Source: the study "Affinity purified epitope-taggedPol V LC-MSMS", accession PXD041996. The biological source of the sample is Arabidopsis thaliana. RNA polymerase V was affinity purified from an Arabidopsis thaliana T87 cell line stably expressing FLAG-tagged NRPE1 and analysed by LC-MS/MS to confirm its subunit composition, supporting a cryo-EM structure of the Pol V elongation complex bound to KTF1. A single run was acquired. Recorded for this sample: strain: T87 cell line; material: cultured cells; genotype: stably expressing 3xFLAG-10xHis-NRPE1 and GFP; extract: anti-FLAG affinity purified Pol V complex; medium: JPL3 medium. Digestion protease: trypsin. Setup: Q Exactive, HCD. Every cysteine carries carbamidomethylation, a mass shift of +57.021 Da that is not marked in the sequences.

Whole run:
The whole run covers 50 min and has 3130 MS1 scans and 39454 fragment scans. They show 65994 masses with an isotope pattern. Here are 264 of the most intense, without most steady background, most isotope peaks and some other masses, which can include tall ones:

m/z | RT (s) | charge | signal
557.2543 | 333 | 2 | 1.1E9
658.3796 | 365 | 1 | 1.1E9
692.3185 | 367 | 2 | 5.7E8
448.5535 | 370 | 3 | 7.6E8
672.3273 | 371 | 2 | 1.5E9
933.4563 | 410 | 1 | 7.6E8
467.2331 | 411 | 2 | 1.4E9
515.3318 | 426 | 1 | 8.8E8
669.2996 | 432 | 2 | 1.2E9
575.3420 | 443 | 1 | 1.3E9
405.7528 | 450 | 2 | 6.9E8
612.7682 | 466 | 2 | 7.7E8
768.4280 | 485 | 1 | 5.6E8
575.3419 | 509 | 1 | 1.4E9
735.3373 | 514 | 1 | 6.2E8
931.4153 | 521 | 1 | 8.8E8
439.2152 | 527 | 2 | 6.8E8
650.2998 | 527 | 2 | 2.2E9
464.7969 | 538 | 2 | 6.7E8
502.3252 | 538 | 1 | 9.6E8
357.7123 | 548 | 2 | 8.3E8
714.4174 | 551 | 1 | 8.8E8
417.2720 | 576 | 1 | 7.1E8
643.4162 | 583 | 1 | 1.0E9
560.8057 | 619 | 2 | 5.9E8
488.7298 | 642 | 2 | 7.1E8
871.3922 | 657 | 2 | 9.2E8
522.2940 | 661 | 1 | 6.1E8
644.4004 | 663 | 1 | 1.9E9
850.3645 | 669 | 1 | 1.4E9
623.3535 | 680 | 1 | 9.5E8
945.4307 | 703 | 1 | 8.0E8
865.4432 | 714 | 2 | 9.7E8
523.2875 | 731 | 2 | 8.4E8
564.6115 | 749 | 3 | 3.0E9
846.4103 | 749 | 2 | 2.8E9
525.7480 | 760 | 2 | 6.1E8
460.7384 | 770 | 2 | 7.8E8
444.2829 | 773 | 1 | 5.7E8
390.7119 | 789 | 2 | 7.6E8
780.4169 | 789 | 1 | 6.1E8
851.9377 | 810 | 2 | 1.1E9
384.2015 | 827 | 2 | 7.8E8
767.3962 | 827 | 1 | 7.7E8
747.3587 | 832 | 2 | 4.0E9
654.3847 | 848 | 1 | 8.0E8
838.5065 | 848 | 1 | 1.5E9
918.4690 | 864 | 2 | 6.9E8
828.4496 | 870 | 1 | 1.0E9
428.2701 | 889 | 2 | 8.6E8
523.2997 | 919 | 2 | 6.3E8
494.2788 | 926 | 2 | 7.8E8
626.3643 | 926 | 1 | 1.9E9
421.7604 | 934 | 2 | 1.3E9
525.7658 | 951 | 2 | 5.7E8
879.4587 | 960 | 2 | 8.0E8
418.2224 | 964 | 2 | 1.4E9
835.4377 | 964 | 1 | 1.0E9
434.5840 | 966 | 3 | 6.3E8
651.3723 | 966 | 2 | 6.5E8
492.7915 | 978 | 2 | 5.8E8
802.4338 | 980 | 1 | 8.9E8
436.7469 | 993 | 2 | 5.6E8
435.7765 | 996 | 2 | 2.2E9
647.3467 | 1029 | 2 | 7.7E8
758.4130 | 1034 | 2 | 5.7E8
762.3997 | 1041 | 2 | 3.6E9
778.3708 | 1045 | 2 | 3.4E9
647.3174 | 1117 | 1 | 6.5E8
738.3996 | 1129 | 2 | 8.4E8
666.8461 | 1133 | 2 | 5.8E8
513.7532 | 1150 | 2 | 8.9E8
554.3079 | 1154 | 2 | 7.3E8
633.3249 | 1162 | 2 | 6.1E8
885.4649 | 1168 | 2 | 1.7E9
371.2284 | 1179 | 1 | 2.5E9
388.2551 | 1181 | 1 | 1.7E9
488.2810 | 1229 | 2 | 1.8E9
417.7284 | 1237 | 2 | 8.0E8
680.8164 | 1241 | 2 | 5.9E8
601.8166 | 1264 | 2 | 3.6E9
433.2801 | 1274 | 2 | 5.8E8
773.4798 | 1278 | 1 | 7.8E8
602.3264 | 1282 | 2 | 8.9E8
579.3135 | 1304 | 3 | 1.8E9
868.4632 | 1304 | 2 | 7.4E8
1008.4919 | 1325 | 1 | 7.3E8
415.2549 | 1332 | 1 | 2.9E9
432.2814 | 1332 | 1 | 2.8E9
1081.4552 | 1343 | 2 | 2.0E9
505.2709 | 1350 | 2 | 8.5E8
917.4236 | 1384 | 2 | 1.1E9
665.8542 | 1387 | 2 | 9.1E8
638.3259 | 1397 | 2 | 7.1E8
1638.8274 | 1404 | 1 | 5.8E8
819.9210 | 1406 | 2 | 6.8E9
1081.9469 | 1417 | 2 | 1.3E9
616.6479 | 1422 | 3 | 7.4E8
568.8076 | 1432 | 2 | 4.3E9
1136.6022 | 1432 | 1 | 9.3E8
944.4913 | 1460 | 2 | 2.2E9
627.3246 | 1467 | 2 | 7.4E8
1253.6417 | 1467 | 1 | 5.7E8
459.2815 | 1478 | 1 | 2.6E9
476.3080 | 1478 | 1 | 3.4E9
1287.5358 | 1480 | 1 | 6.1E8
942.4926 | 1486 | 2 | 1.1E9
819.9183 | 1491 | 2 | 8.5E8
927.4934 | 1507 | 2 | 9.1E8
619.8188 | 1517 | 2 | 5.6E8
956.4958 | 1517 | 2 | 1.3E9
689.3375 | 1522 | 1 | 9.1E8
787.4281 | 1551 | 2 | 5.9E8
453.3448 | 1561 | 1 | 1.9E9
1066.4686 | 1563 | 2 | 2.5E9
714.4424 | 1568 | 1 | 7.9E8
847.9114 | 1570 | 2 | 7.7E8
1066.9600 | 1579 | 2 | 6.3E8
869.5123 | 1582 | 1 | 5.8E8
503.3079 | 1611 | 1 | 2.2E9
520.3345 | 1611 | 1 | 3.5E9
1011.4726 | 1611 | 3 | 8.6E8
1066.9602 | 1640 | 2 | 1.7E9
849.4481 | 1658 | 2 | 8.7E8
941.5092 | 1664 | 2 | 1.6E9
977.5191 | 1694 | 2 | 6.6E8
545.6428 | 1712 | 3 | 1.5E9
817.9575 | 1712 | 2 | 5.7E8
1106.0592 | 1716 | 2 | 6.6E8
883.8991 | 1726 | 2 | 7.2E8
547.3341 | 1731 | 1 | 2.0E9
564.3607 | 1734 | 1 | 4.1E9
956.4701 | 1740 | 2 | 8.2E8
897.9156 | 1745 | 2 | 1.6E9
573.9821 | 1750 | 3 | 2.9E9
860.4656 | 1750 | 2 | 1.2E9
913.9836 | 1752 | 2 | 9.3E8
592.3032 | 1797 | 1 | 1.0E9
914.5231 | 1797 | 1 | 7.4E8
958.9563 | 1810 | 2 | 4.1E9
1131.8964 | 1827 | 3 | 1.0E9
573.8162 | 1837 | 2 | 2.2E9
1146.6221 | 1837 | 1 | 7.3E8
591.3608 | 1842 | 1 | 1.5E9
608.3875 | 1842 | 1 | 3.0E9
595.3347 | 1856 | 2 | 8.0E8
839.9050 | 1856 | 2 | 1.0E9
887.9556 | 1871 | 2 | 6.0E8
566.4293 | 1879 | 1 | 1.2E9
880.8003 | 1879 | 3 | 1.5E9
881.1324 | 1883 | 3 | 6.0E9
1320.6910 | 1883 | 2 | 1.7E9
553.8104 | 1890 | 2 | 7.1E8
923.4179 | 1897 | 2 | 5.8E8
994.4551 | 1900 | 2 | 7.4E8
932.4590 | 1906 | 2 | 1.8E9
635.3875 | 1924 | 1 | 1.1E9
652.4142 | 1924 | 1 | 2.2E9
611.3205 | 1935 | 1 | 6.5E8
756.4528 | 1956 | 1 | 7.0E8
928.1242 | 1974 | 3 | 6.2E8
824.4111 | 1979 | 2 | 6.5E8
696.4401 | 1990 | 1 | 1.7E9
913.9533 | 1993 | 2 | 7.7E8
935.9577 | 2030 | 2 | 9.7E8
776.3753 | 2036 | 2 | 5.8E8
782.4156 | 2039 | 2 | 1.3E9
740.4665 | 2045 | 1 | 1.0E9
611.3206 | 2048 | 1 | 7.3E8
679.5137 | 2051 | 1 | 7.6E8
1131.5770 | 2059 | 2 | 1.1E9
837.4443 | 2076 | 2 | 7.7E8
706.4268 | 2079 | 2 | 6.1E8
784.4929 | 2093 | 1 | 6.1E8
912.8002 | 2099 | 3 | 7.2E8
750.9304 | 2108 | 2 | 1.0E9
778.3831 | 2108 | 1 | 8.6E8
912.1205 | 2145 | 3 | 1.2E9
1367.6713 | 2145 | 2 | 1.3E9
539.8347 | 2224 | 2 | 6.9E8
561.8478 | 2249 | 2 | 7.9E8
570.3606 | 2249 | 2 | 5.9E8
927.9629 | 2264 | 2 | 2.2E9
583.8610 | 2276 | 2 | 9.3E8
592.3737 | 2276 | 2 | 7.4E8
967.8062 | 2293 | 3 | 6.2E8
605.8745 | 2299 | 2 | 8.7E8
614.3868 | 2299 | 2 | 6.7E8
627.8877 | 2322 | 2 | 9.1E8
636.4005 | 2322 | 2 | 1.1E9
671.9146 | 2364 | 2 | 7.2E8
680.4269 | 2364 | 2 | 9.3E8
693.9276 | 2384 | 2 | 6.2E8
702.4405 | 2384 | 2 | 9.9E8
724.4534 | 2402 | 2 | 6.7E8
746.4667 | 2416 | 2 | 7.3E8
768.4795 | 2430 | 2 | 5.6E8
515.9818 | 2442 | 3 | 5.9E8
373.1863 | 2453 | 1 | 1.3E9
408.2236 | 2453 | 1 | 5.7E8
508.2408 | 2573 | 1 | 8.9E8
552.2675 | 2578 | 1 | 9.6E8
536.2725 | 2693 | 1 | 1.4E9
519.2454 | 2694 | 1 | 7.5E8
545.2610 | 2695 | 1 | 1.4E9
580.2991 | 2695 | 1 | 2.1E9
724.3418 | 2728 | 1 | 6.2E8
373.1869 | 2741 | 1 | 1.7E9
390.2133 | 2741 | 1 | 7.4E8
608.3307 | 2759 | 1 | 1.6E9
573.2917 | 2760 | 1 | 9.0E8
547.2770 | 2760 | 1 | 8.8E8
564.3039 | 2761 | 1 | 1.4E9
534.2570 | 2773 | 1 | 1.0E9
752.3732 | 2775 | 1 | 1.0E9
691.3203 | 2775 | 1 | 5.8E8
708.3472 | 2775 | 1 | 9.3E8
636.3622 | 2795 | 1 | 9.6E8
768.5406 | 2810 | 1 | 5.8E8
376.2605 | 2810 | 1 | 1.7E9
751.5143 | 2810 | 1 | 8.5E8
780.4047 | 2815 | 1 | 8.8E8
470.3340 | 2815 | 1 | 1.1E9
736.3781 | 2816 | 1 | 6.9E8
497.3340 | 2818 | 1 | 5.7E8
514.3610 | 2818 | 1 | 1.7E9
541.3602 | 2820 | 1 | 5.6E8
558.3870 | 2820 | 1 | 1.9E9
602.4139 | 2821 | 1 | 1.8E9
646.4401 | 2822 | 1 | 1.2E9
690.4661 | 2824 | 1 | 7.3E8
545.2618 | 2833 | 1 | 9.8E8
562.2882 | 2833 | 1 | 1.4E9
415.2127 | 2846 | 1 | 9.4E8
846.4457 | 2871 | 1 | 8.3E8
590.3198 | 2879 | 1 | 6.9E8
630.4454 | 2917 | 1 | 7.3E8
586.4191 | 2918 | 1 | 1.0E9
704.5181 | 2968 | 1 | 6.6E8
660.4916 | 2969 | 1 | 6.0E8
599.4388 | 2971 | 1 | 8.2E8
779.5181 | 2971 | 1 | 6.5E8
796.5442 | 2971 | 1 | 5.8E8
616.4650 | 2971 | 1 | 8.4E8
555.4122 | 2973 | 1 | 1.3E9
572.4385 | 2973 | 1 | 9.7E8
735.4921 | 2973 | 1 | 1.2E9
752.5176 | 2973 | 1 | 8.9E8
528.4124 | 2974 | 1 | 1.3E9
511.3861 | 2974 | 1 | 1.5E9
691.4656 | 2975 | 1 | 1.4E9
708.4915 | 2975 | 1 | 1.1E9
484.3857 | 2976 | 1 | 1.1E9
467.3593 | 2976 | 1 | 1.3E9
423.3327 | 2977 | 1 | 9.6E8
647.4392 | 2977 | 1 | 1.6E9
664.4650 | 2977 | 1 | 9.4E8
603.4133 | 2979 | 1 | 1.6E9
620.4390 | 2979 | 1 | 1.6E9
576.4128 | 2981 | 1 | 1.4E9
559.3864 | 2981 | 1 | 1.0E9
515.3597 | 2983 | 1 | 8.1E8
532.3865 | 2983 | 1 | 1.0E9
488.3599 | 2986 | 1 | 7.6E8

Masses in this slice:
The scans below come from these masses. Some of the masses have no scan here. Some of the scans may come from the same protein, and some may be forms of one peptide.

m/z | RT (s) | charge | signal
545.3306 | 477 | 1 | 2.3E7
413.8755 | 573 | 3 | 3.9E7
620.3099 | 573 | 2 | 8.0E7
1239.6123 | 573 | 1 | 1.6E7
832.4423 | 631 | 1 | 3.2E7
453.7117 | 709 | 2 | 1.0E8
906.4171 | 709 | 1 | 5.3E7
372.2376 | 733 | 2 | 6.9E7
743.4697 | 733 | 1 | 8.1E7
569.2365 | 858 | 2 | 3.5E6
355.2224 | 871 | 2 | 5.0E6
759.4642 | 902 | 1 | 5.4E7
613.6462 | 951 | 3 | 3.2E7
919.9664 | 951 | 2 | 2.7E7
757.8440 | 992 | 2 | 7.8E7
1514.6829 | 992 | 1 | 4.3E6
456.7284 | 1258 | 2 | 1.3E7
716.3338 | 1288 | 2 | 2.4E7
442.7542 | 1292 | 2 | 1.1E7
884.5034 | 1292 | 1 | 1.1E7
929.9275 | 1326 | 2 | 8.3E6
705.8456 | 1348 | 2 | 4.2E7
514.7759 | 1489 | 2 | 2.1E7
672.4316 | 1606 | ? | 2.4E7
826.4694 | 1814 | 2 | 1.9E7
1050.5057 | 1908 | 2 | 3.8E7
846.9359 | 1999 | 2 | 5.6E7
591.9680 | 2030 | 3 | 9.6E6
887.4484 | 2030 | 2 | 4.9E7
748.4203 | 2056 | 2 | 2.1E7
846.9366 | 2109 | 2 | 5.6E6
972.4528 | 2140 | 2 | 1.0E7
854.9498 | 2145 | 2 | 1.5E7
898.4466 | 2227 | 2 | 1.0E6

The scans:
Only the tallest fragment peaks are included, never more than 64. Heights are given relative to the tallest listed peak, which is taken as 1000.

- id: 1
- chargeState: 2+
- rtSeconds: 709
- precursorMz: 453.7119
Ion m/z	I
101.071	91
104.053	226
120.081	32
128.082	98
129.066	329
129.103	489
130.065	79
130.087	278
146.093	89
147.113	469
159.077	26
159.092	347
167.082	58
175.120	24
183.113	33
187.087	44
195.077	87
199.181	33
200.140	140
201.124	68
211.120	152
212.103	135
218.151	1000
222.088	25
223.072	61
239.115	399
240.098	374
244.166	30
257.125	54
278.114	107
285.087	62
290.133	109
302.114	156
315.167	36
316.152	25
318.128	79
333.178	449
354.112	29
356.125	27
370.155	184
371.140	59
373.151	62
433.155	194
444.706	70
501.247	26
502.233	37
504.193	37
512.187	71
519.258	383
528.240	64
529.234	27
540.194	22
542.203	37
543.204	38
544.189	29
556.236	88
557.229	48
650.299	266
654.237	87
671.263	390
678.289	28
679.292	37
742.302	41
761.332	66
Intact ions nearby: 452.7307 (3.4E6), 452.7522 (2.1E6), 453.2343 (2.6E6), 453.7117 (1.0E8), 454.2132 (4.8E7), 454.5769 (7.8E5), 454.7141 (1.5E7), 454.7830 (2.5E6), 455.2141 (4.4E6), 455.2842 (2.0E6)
Matched peaks: 101.071 a1 | 104.053 immonium M | 129.103 y1-H2O | 130.087 y1-NH3 | 147.113 y1 | 159.092 immonium W | 200.140 y2-H2O | 201.124 y2-NH3 | 218.151 y2 | 239.115 b2-H2O | 240.098 b2-NH3 | 257.125 b2 | 290.133 internal MW-CO | 302.114 internal WD | 315.167 y3-H2O | 316.152 y3-NH3 | 318.128 internal MW | 333.178 y3 | 370.155 b3-H2O | 371.140 b3-NH3 | 373.151 internal WDA | 433.155 internal MWD | 444.706 p-H2O^2+ | 501.247 y4-H2O | 502.233 y4-NH3 | 504.193 internal MWDA | 519.258 y4 | 556.236 b4-H2O | 650.299 y5 | 671.263 b5-H2O | 742.302 b6-H2O | 761.332 y6-NH3
Top candidate: QQMWDAK (very strong, 99%)

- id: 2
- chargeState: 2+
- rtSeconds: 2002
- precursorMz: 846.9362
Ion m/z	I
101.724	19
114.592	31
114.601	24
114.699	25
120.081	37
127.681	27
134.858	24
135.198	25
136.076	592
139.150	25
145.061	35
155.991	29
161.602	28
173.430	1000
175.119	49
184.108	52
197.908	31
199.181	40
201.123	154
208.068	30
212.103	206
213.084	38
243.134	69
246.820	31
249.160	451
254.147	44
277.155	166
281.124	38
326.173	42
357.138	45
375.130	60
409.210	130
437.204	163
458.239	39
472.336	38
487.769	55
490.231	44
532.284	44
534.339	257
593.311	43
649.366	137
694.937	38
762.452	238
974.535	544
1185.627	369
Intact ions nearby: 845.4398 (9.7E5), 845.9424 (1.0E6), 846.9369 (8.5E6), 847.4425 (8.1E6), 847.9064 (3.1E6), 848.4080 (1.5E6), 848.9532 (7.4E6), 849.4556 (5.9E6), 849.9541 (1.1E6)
Matched peaks: 120.081 immonium F | 136.076 immonium Y | 145.061 internal SG | 175.119 y1 | 184.108 internal PN-CO | 201.123 internal LS | 212.103 internal PN | 249.160 a2 | 277.155 b2 | 326.173 internal PDL | 487.769 y8^2+ | 490.231 b5-H2O | 534.339 y4 | 649.366 y5 | 762.452 y6 | 974.535 y8 | 1185.627 y10
Top candidate: YLSGSPNPDLDLVFR (very strong, 99%)

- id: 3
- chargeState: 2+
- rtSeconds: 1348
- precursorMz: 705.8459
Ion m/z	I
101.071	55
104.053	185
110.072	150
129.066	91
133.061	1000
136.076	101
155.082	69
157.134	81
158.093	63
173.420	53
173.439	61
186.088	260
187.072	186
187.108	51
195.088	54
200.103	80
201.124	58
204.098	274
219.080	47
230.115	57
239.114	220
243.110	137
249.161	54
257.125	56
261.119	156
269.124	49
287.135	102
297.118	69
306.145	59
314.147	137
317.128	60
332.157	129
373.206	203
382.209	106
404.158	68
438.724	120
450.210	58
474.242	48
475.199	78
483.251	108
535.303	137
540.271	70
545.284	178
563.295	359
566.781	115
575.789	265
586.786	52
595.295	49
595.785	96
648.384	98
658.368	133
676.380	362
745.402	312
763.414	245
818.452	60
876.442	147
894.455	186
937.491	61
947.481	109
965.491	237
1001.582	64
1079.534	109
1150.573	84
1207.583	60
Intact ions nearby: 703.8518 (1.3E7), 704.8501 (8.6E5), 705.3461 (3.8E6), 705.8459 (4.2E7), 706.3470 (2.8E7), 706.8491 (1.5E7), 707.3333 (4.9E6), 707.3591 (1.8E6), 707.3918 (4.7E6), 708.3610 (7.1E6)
Matched peaks: 101.071 internal AG-CO | 104.053 immonium M | 110.072 immonium H | 129.066 internal AG | 133.061 y1 | 155.082 internal GP | 186.088 y2-H2O | 187.072 y2-NH3 | 200.103 internal AGA | 201.124 internal LS | 204.098 y2 | 219.080 internal SM | 239.114 b2 | 243.110 y3-H2O | 257.125 internal ANA | 261.119 y3 | 314.147 y4-H2O | 317.128 internal MAN | 332.157 y4 | 373.206 b8-H2O^2+ | 382.209 b8^2+ | 404.158 internal SMAN | 438.724 b9-H2O^2+ | 450.210 b5 | 474.242 b10-H2O^2+ | 483.251 b10^2+ | 535.303 a6 | 540.271 b11^2+ | 545.284 b6-H2O | 563.295 b6 | 566.781 b12-H2O^2+ | 575.789 b12^2+ | 595.295 b13-H2O^2+ | 595.785 b13-NH3^2+ | 648.384 a7 | 658.368 b7-H2O | 676.380 b7 | 745.402 b8-H2O | 763.414 b8 | 876.442 b9-H2O | 894.455 b9 | 937.491 a10 | 947.481 b10-H2O | 965.491 b10 | 1079.534 b11 | 1150.573 b12 | 1207.583 b13
Top candidate: HTGPGILSMANAGAN (very strong, 99%)

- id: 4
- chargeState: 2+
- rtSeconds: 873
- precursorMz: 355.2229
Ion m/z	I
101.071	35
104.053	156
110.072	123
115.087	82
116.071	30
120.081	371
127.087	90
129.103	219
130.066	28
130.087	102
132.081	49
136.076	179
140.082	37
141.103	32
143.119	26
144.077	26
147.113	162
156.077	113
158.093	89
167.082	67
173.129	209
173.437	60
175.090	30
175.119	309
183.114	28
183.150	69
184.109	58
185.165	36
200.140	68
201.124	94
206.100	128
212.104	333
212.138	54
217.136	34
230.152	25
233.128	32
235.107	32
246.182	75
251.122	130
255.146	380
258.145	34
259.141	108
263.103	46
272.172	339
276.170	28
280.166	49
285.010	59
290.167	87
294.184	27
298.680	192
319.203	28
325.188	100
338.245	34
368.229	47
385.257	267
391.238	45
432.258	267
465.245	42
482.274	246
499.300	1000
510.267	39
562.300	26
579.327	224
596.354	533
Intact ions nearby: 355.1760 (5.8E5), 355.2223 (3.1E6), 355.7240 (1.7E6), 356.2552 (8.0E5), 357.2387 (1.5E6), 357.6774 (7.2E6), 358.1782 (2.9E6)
Matched peaks: 129.103 a2 | 158.093 y1-NH3 | 175.119 y1 | 200.140 a3 | 255.146 y2-NH3 | 272.172 y2 | 325.188 b4 | 368.229 y3-NH3 | 385.257 y3
Top candidate: VGAPLPR (weak, 45%) / LPAGVPR (very weak, 20%)

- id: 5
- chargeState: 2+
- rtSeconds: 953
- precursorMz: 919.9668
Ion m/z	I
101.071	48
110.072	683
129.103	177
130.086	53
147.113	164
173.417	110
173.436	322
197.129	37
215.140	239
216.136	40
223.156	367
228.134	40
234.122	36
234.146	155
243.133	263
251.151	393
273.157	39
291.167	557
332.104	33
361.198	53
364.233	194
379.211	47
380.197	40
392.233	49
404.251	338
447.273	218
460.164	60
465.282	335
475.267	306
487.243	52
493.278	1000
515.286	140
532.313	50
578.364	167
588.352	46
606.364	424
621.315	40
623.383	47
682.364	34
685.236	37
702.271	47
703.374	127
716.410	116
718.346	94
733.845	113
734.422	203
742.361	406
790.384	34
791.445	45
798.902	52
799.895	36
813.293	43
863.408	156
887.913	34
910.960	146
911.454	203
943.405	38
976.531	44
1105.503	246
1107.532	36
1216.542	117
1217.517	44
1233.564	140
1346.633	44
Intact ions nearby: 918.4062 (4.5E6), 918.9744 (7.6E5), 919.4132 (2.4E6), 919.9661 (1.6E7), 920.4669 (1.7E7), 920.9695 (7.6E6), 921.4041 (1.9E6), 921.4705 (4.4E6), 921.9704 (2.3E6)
Matched peaks: 101.071 immonium Q | 110.072 immonium H | 129.103 y1-H2O | 130.086 y1-NH3 | 147.113 y1 | 215.140 a2 | 216.136 y2-H2O | 223.156 internal LH-CO | 234.146 y2 | 243.133 b2 | 251.151 internal LH | 273.157 y3-H2O | 291.167 y3 | 332.104 internal CGN | 364.233 internal ILH | 379.211 internal HIQ | 404.251 y4 | 460.164 internal QCGN | 465.282 a4 | 475.267 b4-H2O | 493.278 b4 | 515.286 y5-NH3 | 532.313 y5 | 578.364 a5 | 588.352 b5-H2O | 606.364 b5 | 703.374 y7 | 716.410 b6-H2O | 718.346 b13^2+ | 733.845 y14-NH3^2+ | 734.422 b6 | 742.361 y14^2+ | 790.384 y15-NH3^2+ | 791.445 b7 | 798.902 y15^2+ | 863.408 y8 | 910.960 p-H2O^2+ | 911.454 p-NH3^2+ | 976.531 b9 | 1105.503 y11 | 1216.542 y12-NH3 | 1233.564 y12
Top candidate: EILHIQGGQCGNQIGSK (very strong, 99%)

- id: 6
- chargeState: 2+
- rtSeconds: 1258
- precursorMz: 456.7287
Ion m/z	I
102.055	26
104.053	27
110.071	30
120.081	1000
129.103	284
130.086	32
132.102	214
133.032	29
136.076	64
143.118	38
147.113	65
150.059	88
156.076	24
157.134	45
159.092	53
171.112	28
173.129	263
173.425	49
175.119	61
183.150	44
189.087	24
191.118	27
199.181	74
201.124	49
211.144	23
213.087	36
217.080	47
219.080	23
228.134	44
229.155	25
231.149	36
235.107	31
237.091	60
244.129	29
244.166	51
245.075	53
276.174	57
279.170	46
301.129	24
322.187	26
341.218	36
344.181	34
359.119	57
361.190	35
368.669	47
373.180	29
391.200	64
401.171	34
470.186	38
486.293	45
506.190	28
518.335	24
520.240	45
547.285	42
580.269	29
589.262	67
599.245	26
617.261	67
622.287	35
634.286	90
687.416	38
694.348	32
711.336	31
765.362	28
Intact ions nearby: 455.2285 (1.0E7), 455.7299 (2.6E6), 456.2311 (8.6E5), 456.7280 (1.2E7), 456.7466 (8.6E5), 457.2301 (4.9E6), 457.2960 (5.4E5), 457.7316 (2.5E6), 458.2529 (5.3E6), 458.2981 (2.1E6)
Matched peaks: 102.055 immonium E | 120.081 immonium F | 132.102 y1 | 276.174 b2 | 279.170 y2 | 359.119 internal DEN | 391.200 b3 | 506.190 internal DENF | 520.240 b4 | 617.261 b5-NH3 | 634.286 b5
Top candidate: FKDENFI (strong, 95%)

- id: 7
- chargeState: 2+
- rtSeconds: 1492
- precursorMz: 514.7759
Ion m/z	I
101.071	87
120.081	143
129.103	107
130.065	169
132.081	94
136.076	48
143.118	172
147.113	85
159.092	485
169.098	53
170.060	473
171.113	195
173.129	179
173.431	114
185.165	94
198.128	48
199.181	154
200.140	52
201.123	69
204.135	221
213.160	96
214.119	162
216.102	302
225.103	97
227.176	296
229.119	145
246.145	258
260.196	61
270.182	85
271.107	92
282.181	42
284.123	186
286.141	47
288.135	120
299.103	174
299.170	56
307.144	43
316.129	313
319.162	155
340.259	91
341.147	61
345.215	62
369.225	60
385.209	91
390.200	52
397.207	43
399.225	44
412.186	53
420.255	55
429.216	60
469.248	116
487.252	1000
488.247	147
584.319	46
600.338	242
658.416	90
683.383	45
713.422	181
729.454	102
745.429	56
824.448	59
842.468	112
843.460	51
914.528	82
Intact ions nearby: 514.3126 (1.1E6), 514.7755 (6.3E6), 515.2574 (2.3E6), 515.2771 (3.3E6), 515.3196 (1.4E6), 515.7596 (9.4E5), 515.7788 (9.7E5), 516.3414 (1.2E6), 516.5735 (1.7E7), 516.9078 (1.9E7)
Matched peaks: 129.103 y1-H2O | 147.113 y1 | 159.092 immonium W | 204.135 y2 | 282.181 internal LPA | 284.123 internal PAD | 288.135 a2 | 316.129 b2 | 319.162 y3 | 341.147 internal PADG | 390.200 y4 | 397.207 internal LPAD | 429.216 b3 | 487.252 y5 | 600.338 y6 | 713.422 y7 | 824.448 y8-H2O | 842.468 y8
Top candidate: WEILPADGK (very strong, 99%)

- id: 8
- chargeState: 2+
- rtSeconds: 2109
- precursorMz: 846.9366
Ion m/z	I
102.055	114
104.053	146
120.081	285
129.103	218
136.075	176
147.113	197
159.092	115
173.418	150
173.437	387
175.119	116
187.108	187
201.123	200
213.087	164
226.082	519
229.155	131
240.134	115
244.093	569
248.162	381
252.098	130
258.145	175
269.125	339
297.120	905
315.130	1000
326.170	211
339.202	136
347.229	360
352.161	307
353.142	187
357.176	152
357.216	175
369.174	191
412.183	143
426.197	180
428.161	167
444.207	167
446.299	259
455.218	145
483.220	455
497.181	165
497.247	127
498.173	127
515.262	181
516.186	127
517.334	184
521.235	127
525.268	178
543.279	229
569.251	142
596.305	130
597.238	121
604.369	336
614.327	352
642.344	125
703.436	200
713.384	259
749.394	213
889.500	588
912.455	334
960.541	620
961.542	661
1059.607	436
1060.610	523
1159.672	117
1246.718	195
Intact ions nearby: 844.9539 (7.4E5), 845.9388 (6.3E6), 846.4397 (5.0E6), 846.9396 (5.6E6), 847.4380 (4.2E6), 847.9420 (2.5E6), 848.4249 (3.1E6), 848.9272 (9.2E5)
Matched peaks: 102.055 a1 | 104.053 immonium M | 129.103 y1-H2O | 147.113 y1 | 187.108 internal SV | 201.123 internal VT | 226.082 b2-H2O | 240.134 internal VSA-H2O | 244.093 b2 | 248.162 y2 | 258.145 internal VSA | 297.120 b3-H2O | 315.130 b3 | 347.229 y3 | 357.176 internal VAGE | 357.216 internal SVVA | 428.161 b4-H2O | 446.299 y4 | 517.334 y5 | 604.369 y6 | 703.436 y7 | 889.500 y9 | 960.541 y10 | 961.542 y10 isotope | 1059.607 y11 | 1060.610 y11 isotope
Top candidate: ENAMSVVAGEVSAVVTK selected as M+2 (strong, 90%)

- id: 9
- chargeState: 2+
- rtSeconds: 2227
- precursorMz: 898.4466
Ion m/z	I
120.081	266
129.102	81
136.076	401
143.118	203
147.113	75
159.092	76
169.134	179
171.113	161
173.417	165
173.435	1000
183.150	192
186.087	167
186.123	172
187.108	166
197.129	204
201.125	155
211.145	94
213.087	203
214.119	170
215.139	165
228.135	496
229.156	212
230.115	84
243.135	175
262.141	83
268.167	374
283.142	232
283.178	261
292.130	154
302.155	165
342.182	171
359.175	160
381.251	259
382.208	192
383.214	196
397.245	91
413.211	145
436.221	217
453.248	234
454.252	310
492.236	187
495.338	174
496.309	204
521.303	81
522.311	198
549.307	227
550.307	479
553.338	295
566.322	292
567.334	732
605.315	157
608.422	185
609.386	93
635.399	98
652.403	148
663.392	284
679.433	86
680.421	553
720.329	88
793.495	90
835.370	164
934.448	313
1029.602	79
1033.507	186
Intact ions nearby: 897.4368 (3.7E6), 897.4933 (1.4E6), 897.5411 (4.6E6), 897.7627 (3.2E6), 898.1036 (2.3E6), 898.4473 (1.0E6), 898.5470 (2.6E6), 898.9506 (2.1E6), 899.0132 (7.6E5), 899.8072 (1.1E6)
Matched peaks: 129.102 y1-H2O | 136.076 immonium Y | 143.118 a2 | 147.113 y1 | 171.113 b2 | 228.135 b3 | 262.141 y2 | 302.155 internal GML | 359.175 b4 | 454.252 b5-H2O | 492.236 y4 | 605.315 y5 | 835.370 y7 | 1033.507 y9
Top candidate: AVGMLYQVVDDITEDK (very strong, 99%)

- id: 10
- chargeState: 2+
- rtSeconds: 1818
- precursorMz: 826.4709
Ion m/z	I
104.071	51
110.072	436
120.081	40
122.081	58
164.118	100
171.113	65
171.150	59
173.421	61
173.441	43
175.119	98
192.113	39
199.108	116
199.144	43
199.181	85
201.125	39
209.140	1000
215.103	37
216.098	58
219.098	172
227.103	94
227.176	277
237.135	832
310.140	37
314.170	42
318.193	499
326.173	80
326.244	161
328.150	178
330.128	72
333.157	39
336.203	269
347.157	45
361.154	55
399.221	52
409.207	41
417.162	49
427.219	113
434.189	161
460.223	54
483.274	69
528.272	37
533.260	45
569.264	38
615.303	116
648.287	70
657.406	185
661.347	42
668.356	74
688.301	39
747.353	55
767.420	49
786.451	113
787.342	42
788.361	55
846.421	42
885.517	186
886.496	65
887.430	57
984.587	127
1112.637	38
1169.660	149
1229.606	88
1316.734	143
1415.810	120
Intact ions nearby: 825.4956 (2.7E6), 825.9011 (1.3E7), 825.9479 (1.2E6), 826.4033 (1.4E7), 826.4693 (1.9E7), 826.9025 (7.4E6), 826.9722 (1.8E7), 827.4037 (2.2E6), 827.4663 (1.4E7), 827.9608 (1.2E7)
Matched peaks: 110.072 immonium H | 120.081 immonium F | 171.113 internal GL | 171.150 internal VV-CO | 175.119 y1 | 199.144 internal VV | 209.140 a2 | 237.135 b2 | 318.193 b3-H2O | 333.157 internal FGQ | 336.203 b3 | 399.221 internal VEGL | 483.274 b4 | 657.406 y6 | 668.356 b6 | 767.420 b7 | 786.451 y7 | 885.517 y8 | 984.587 y9 | 1112.637 y10 | 1169.660 y11 | 1316.734 y12 | 1415.810 y13
Top candidate: HVVFGQVVEGLNVVR (very strong, 99%)

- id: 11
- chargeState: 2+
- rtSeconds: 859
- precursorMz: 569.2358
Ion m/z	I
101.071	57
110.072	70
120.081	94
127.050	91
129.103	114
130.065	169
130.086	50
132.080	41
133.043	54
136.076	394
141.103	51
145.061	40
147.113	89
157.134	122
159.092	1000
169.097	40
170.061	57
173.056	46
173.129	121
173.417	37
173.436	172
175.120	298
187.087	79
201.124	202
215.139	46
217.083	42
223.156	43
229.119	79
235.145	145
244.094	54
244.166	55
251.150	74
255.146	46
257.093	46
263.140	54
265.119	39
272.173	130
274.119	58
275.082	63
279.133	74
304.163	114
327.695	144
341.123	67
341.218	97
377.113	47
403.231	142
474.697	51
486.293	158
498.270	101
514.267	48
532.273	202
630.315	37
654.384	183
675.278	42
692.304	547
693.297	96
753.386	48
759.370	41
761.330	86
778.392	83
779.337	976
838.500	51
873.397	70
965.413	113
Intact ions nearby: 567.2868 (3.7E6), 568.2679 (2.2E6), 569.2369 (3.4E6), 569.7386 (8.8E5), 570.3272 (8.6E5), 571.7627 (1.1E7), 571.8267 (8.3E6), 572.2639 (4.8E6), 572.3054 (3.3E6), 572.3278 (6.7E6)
Matched peaks: 133.043 immonium C(cam) | 145.061 a2 | 159.092 immonium W | 173.056 b2 | 175.120 y1 | 201.124 internal EV-CO | 229.119 internal EV | 274.119 internal WS | 304.163 y2 | 341.123 b3-H2O | 377.113 internal SCE | 403.231 y3 | 474.697 y7-NH3^2+ | 514.267 y4-H2O | 532.273 y4 | 675.278 y5-NH3 | 692.304 y5 | 761.330 y6-H2O | 779.337 y6 | 965.413 y7
Top candidate: GDWSCEVER (very strong, 99%)

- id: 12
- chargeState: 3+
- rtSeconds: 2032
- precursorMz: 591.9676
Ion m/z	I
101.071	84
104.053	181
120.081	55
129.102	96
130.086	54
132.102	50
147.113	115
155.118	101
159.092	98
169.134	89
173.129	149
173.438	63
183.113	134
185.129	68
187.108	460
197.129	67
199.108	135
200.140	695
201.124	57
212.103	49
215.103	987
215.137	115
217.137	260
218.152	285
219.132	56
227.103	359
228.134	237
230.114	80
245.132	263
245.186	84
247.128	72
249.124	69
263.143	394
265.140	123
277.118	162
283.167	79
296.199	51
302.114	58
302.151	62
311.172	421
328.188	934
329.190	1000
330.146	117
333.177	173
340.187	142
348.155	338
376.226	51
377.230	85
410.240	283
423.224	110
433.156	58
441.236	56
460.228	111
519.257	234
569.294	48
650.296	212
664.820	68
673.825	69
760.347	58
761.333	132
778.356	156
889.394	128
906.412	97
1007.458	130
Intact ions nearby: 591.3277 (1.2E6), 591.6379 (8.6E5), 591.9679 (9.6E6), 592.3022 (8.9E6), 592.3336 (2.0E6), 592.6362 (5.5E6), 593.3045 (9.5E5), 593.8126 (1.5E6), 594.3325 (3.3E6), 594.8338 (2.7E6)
Against scan 1, this peptide measures about 867.47 Da heavier. Recurring here: scan 1's y1, y2, y3, y4 and y5.
Matched peaks: 101.071 immonium Q | 104.053 immonium M | 129.102 y1-H2O | 130.086 y1-NH3 | 147.113 y1 | 159.092 immonium W | 200.140 a2 | 201.124 y2-NH3 | 218.152 y2 | 228.134 b2 | 311.172 b3-H2O | 333.177 y3 | 340.187 internal PEL | 410.240 b4-H2O | 433.156 internal MWD | 441.236 internal PELT | 519.257 y4 | 569.294 internal PELTQ | 650.296 y5 | 664.820 y11-H2O^2+ | 673.825 y11^2+ | 760.347 y6-H2O | 761.333 y6-NH3 | 778.356 y6 | 889.394 y7-NH3 | 906.412 y7 | 1007.458 y8
Top candidate: NLTVPELTQQMWDAK (very strong, 99%)

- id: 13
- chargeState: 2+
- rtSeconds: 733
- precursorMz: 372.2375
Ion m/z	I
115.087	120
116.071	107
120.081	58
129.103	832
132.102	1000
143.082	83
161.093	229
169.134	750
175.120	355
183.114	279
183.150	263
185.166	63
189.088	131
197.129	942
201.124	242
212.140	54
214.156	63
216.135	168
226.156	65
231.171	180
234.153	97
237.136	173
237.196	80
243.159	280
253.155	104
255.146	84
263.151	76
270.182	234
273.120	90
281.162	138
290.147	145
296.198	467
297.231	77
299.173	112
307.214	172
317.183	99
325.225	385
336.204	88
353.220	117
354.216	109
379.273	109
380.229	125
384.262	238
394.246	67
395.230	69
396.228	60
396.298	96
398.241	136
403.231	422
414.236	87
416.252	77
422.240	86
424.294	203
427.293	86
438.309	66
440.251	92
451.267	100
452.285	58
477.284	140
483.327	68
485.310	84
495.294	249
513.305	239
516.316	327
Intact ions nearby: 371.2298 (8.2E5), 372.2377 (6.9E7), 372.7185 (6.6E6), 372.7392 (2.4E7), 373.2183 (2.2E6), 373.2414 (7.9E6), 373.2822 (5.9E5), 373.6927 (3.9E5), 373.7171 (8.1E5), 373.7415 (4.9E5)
Matched peaks: 132.102 y1 | 161.093 a2 | 189.088 b2 | 231.171 y2 | 299.173 b3-H2O | 317.183 b3 | 396.228 b4-H2O | 414.236 b4 | 427.293 y4 | 485.310 a5 | 495.294 b5-H2O | 513.305 b5
Top candidate: TSKPVVI (strong, 95%)

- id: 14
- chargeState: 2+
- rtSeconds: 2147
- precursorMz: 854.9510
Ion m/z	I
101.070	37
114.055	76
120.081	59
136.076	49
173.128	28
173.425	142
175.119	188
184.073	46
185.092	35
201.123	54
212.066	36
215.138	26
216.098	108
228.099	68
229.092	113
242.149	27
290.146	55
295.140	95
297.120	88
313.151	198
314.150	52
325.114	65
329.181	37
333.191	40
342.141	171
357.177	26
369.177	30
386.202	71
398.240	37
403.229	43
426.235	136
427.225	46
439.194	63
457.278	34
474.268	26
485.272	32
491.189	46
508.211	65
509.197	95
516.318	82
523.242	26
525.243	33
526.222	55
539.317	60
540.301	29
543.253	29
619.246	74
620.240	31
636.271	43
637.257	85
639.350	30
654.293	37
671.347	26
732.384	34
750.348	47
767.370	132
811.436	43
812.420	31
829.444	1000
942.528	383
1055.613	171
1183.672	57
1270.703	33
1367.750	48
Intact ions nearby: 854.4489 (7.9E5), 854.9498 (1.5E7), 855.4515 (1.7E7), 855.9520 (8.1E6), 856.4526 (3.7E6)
Matched peaks: 101.070 immonium Q | 114.055 b1 | 175.119 y1 | 185.092 internal PS | 216.098 internal SQ | 228.099 b2 | 229.092 internal NN | 242.149 internal QL | 290.146 y2 | 295.140 internal PSQ-H2O | 313.151 internal PSQ | 314.150 a3 | 325.114 b3-NH3 | 329.181 internal SQL | 342.141 b3 | 386.202 y3-NH3 | 403.229 y3 | 426.235 internal PSQL | 439.194 b4 | 508.211 b5-H2O | 509.197 b5-NH3 | 516.318 y4 | 526.222 b5 | 539.317 internal PSQLL | 540.301 internal PSELI | 636.271 b6-H2O | 637.257 b6-NH3 | 732.384 y6 | 750.348 b7-NH3 | 767.370 b7 | 811.436 y7-H2O | 812.420 y7-NH3 | 829.444 y7 | 942.528 y8 | 1055.613 y9 | 1183.672 y10 | 1270.703 y11 | 1367.750 y12
Top candidate: [Acetyl]-ANNPSQLLPSELIDR (very strong, 99%)

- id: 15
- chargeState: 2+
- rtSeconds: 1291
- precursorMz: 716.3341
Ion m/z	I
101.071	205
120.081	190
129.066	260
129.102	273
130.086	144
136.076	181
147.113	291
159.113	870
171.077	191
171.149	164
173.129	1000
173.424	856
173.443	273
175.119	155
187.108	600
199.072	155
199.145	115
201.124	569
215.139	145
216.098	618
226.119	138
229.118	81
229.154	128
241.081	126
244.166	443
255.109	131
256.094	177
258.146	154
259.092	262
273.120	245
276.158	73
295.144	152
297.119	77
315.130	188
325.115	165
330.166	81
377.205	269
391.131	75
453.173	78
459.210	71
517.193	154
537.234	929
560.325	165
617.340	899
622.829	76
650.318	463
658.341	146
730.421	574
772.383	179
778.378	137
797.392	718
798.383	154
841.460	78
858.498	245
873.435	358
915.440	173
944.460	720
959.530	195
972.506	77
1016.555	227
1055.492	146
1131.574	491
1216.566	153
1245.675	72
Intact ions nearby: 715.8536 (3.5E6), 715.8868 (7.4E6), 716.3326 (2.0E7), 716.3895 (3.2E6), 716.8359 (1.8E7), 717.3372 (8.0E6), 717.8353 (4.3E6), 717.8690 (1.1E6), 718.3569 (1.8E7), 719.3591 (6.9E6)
Matched peaks: 101.071 immonium Q | 120.081 immonium F | 129.102 y1-H2O | 130.086 y1-NH3 | 147.113 y1 | 199.072 b2-NH3 | 216.098 b2 | 255.109 b3-H2O | 256.094 b3-NH3 | 258.146 y2-H2O | 273.120 b3 | 276.158 y2 | 377.205 y3 | 391.131 internal CTE | 537.234 y4 | 650.318 y5 | 797.392 y6 | 944.460 y7 | 1055.492 y8-NH3 | 1216.566 y10
Top candidate: TNGSQFFICTEK (very strong, 99%)

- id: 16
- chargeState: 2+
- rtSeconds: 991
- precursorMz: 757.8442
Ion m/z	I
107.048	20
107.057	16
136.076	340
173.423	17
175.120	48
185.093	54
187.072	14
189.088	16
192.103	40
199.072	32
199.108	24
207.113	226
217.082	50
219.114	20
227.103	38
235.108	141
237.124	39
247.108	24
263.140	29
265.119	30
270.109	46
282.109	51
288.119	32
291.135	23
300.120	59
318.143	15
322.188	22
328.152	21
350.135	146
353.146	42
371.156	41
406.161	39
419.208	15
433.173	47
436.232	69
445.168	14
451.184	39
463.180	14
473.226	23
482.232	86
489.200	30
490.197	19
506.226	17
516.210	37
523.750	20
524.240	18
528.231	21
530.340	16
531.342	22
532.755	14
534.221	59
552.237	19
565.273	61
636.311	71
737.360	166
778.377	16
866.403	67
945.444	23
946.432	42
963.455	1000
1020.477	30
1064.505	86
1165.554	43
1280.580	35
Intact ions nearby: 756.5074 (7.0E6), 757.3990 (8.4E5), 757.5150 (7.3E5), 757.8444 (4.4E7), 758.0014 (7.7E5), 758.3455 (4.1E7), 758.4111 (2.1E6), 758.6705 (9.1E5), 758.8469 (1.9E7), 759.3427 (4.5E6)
Matched peaks: 136.076 immonium Y | 175.120 y1 | 187.072 internal AD | 189.088 internal DT-CO | 199.072 internal DT-H2O | 199.108 internal TP | 207.113 a2 | 217.082 internal DT | 227.103 internal PE | 235.108 b2 | 270.109 internal ADT-H2O | 288.119 internal ADT | 322.188 y2 | 328.152 internal TPE | 350.135 b3 | 419.208 y3-NH3 | 433.173 b4-H2O | 436.232 y3 | 451.184 b4 | 473.226 y8-H2O^2+ | 482.232 y8^2+ | 523.750 y9-H2O^2+ | 524.240 y9-NH3^2+ | 528.231 internal PETAE | 532.755 y9^2+ | 534.221 b5-H2O | 552.237 b5 | 565.273 y4 | 636.311 y5 | 737.360 y6 | 866.403 y7 | 945.444 y8-H2O | 946.432 y8-NH3 | 963.455 y8 | 1064.505 y9 | 1165.554 y10 | 1280.580 y11
Top candidate: YADTTPETAENFR (very strong, 99%)

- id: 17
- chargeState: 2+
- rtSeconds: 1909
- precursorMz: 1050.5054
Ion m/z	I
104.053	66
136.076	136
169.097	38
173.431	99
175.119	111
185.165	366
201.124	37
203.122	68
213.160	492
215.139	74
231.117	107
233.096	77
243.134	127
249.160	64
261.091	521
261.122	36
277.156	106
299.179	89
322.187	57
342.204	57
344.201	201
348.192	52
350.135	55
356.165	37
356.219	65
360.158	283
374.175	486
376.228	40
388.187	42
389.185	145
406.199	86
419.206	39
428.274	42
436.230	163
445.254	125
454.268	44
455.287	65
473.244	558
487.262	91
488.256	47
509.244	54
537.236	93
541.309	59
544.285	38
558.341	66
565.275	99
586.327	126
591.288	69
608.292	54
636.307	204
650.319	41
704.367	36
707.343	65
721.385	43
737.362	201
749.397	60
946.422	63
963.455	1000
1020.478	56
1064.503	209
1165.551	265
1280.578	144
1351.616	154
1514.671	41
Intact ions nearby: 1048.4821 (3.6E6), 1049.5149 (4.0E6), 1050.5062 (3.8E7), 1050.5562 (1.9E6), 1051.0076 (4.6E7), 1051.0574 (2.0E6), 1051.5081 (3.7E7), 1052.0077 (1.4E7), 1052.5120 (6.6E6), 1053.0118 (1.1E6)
Against scan 16, the neutral mass is about 585.32 Da heavier. The peaks in common include that scan's y3, y4, y5, y6, y8, y9, y10 and y11.
Matched peaks: 104.053 immonium M | 136.076 immonium Y | 175.119 y1 | 185.165 a2 | 203.122 internal VM-CO | 213.160 b2 | 215.139 internal EL-CO | 231.117 internal VM | 233.096 internal ME-CO | 243.134 internal EL | 249.160 internal LY-CO | 261.091 internal ME | 277.156 internal LY | 322.187 y2 | 344.201 b3 | 348.192 internal LYA | 350.135 internal YAD | 356.165 internal MEL-H2O | 360.158 internal VME | 374.175 internal MEL | 388.187 internal ELY-H2O | 406.199 internal ELY | 419.206 y3-NH3 | 436.230 y3 | 473.244 b4 | 537.236 internal MELY | 565.275 y4 | 586.327 b5 | 636.307 y5 | 737.362 y6 | 749.397 b6 | 946.422 y8-NH3 | 963.455 y8 | 1064.503 y9 | 1165.551 y10 | 1280.578 y11 | 1351.616 y12 | 1514.671 y13
Top candidate: IVMELYADTTPETAENFR (very strong, 99%)

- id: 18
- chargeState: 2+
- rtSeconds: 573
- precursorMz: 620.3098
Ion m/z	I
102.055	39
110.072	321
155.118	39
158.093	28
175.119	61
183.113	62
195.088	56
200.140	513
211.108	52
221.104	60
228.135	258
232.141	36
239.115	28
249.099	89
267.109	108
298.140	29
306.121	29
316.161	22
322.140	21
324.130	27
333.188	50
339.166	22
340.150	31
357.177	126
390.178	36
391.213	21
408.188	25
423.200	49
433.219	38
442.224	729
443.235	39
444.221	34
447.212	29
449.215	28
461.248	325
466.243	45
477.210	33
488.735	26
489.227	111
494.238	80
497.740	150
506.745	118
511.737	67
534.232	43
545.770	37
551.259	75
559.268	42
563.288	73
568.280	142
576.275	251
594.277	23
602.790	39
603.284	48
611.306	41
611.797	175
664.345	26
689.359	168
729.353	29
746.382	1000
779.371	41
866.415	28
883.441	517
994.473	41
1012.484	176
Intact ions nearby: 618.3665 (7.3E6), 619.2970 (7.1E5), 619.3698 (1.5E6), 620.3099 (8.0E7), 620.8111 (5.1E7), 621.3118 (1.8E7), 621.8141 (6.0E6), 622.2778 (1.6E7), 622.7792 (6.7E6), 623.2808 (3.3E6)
Matched peaks: 102.055 immonium E | 110.072 immonium H | 158.093 y1-NH3 | 175.119 y1 | 195.088 internal HG | 200.140 a2 | 211.108 b2-NH3 | 228.135 b2 | 232.141 y2 | 239.115 internal EH-CO | 249.099 internal EH-H2O | 267.109 internal EH | 306.121 internal EHG-H2O | 316.161 y3-NH3 | 324.130 internal EHG | 333.188 y3 | 339.166 b3-H2O | 340.150 b3-NH3 | 357.177 b3 | 423.200 internal HGID | 433.219 y8-H2O^2+ | 442.224 y8^2+ | 443.235 y4-H2O | 444.221 y4-NH3 | 461.248 y4 | 466.243 a4 | 477.210 b4-NH3 | 494.238 b4 | 497.740 y9-H2O^2+ | 506.745 y9^2+ | 534.232 b5-NH3 | 551.259 b5 | 563.288 y10^2+ | 576.275 y5 | 611.306 p-H2O^2+ | 611.797 p-NH3^2+ | 664.345 b6 | 689.359 y6 | 729.353 y7-NH3 | 746.382 y7 | 779.371 b7 | 866.415 y8-NH3 | 883.441 y8 | 994.473 y9-H2O | 1012.484 y9
Top candidate: NLEHGIDQTGR (very strong, 99%)

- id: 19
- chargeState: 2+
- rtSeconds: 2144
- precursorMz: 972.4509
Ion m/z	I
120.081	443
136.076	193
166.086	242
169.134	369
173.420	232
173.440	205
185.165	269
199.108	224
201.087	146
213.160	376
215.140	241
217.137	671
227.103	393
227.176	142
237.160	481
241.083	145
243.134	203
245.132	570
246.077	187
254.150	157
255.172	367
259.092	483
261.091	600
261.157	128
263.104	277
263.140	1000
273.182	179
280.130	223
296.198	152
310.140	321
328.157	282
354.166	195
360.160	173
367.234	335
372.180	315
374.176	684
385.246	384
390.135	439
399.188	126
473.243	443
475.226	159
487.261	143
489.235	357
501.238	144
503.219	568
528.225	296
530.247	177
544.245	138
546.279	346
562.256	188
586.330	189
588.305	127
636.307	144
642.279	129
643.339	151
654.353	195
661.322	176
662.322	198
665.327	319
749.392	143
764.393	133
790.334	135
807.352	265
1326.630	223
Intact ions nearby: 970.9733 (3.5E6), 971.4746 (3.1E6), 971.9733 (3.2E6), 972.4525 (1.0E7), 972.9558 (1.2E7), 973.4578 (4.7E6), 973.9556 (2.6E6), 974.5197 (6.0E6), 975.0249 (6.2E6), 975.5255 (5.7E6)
Compared with scan 17, this peptide measures about 156.11 Da lighter. The peaks in common include scan 17's b2, b4, b5 and b6. Moved by the same mass: that scan's y8 to 807.352 (y7 here).
Matched peaks: 120.081 immonium F | 136.076 immonium Y | 166.086 y1 | 185.165 a2 | 213.160 b2 | 263.104 y2-NH3 | 280.130 y2 | 473.243 b4 | 586.330 b5 | 749.392 b6 | 790.334 y7-NH3 | 807.352 y7
Top candidate: IVMELYADTTPETAENF (strong, 90%)

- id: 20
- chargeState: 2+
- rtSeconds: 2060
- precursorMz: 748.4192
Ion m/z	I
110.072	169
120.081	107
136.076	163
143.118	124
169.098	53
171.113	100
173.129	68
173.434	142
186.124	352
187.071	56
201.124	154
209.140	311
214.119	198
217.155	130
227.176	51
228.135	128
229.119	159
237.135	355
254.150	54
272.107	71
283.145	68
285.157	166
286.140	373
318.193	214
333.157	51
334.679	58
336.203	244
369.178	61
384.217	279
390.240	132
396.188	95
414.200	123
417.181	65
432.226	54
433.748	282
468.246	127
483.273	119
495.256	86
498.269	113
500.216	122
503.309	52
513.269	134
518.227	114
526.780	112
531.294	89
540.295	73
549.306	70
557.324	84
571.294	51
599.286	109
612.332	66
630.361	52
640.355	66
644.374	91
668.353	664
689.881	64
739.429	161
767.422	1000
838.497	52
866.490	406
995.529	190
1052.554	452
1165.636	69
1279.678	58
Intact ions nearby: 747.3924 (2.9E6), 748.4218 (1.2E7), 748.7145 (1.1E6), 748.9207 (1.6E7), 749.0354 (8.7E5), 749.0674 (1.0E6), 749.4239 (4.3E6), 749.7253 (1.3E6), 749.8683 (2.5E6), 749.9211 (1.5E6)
Relative to scan 10, this peptide measures about 156.10 Da lighter. Shared peaks include scan 10's b2, b3, b4, b6 and b7.
Matched peaks: 110.072 immonium H | 120.081 immonium F | 143.118 internal GL-CO | 171.113 internal GL | 186.124 internal NV-CO | 187.071 internal EG | 201.124 internal VE-CO | 209.140 a2 | 214.119 internal NV | 217.155 y2 | 228.135 internal QV | 229.119 internal VE | 237.135 b2 | 285.157 internal GQV | 286.140 internal VEG | 318.193 b3-H2O | 333.157 internal FGQ | 336.203 b3 | 384.217 b7^2+ | 414.200 internal EGLN | 432.226 internal VFGQ | 433.748 b8^2+ | 483.273 b4 | 498.269 b9^2+ | 526.780 b10^2+ | 540.295 b5 | 612.332 y6-H2O | 640.355 a6 | 668.353 b6 | 689.881 b13^2+ | 739.429 a7 | 767.422 b7 | 838.497 a8 | 866.490 b8 | 995.529 b9 | 1052.554 b10 | 1165.636 b11 | 1279.678 b12
Top candidate: HVVFGQVVEGLNVV (very strong, 99%)

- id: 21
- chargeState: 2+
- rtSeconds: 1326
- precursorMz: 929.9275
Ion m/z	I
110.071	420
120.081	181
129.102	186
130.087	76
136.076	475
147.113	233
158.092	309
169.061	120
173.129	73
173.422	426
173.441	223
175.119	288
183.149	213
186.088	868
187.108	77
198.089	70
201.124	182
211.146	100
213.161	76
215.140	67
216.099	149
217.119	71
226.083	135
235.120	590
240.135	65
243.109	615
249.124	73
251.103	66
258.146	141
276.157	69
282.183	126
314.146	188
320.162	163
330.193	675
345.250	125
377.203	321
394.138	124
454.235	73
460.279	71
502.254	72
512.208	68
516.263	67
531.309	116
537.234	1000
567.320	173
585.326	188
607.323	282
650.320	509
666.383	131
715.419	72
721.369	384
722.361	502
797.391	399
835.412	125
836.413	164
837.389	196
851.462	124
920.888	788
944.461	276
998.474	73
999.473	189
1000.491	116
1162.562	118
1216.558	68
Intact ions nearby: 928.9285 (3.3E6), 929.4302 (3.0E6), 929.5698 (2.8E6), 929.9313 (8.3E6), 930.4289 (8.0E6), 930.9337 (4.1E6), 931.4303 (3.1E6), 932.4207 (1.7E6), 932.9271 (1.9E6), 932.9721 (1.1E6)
Relative to scan 15, this peptide measures about 427.19 Da heavier. The peaks in common include scan 15's y1, y2, y3, y4, y5, y6, y7 and y10.
Matched peaks: 120.081 immonium F | 129.102 y1-H2O | 130.087 y1-NH3 | 147.113 y1 | 158.092 a2 | 169.061 b2-NH3 | 186.088 b2 | 226.083 b3-NH3 | 243.109 b3 | 258.146 y2-H2O | 276.157 y2 | 314.146 b4 | 377.203 y3 | 512.208 b6-NH3 | 537.234 y4 | 650.320 y5 | 797.391 y6 | 837.389 y15^2+ | 944.461 y7 | 1216.558 y10
Top candidate: NAGANTNGSQFFICTEK (very strong, 99%)

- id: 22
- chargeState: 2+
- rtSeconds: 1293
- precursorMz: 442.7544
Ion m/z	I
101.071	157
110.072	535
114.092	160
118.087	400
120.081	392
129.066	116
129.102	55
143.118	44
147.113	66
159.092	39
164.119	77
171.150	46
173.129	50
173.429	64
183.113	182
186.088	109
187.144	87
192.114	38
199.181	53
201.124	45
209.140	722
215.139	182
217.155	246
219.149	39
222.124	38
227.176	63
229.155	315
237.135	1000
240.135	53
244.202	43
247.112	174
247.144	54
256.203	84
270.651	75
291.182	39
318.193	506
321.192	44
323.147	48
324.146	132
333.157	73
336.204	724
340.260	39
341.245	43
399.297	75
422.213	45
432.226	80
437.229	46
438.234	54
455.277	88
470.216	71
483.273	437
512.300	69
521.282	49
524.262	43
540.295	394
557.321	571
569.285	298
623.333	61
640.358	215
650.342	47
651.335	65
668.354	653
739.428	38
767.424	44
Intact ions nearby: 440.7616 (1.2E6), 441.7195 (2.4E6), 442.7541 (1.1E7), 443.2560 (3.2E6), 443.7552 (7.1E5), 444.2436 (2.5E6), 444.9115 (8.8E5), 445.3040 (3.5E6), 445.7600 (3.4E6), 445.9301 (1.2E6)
Relative to scan 20, the neutral mass is about 611.33 Da lighter. The peaks in common include that scan's b2, b3, b4, b5, b6, b7 and y2.
Matched peaks: 101.071 immonium Q | 110.072 immonium H | 118.087 y1 | 120.081 immonium F | 186.088 internal GQ | 209.140 a2 | 217.155 y2 | 219.149 internal VF-CO | 237.135 b2 | 247.144 internal VF | 270.651 b5^2+ | 318.193 b3-H2O | 333.157 internal FGQ | 336.204 b3 | 432.226 internal VFGQ | 455.277 a4 | 483.273 b4 | 512.300 a5 | 540.295 b5 | 640.358 a6 | 650.342 b6-H2O | 668.354 b6 | 739.428 a7 | 767.424 b7
Top candidate: HVVFGQVV (very strong, 98%)

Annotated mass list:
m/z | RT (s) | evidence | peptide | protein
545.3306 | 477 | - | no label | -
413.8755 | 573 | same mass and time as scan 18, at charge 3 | NLEHGIDQTGR | TUBB7
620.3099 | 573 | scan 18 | NLEHGIDQTGR | TUBB7
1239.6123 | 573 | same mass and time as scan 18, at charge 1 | NLEHGIDQTGR | TUBB7
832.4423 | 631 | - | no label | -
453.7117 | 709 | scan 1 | QQMWDAK | TUBB7 (or a close relative)
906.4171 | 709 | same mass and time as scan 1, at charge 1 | QQMWDAK | TUBB7 (or a close relative)
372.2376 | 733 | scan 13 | TSKPVVI | CYP19-1
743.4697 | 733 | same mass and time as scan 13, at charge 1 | TSKPVVI | CYP19-1
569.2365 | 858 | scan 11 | GDWSCEVER | At3g48250
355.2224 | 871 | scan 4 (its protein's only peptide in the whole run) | VGAPLPR (only a guess) | DRB2, if the peptide is right (rests on one peptide)
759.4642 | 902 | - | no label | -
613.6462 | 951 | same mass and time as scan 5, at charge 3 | EILHIQGGQCGNQIGSK | TUBB7 (or a close relative)
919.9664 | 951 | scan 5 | EILHIQGGQCGNQIGSK | TUBB7 (or a close relative)
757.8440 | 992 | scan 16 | YADTTPETAENFR | CYP19-1
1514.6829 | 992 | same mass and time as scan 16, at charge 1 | YADTTPETAENFR | CYP19-1
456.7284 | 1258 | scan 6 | FKDENFI | CYP19-1 (or a close relative)
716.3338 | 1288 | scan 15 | TNGSQFFICTEK | CYP19-1 (or a close relative)
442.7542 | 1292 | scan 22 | HVVFGQVV | CYP19-1 (or a close relative)
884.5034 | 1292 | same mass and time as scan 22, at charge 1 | HVVFGQVV | CYP19-1 (or a close relative)
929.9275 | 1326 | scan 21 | NAGANTNGSQFFICTEK | CYP19-1
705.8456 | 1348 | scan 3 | HTGPGILSMANAGAN | CYP19-1 (or a close relative)
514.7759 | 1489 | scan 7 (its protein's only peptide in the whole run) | WEILPADGK | hypothetical protein (A0A7G2EYR4) (rests on one peptide)
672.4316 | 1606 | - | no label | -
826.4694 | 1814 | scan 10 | HVVFGQVVEGLNVVR | CYP19-1
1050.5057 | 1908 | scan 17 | IVMELYADTTPETAENFR | CYP19-1
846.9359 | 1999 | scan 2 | YLSGSPNPDLDLVFR | At3g48250
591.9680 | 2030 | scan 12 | NLTVPELTQQMWDAK | TUBB7
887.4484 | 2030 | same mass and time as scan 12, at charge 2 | NLTVPELTQQMWDAK | TUBB7
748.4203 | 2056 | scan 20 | HVVFGQVVEGLNVV | CYP19-1
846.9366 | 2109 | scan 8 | ENAMSVVAGEVSAVVTK selected as M+2 | At3g48250
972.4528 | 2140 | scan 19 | IVMELYADTTPETAENF | CYP19-1
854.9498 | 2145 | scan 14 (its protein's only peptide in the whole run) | [Acetyl]-ANNPSQLLPSELIDR | LSM5 (rests on one peptide)
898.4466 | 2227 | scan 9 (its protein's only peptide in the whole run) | AVGMLYQVVDDITEDK | GGR (rests on one peptide)

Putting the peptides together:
- Scans 1, 5, 12 and 18: 4 peptides of Tubulin beta-7 chain (TUBB7, P29515). These scans cover residues 3-19, 25-35 and 283-297 of its 449 residues. 2 of the peptides could also come from a close relative.
- Scans 2, 8 and 11: 3 peptides of Pentatricopeptide repeat-containing protein At3g48250, chloroplastic (At3g48250, Q9STK5). These scans cover residues 190-215 and 342-356 of its 621 residues.
- Scans 3, 6, 10, 13, 15, 16, 17, 19, 20, 21 and 22: 11 peptides of Peptidyl-prolyl cis-trans isomerase CYP19-1 (CYP19-1, Q38900). These scans cover residues 21-38, 91-97, 100-126, 134-148 and 160-166 of its 173 residues. 4 of the peptides could also come from a close relative.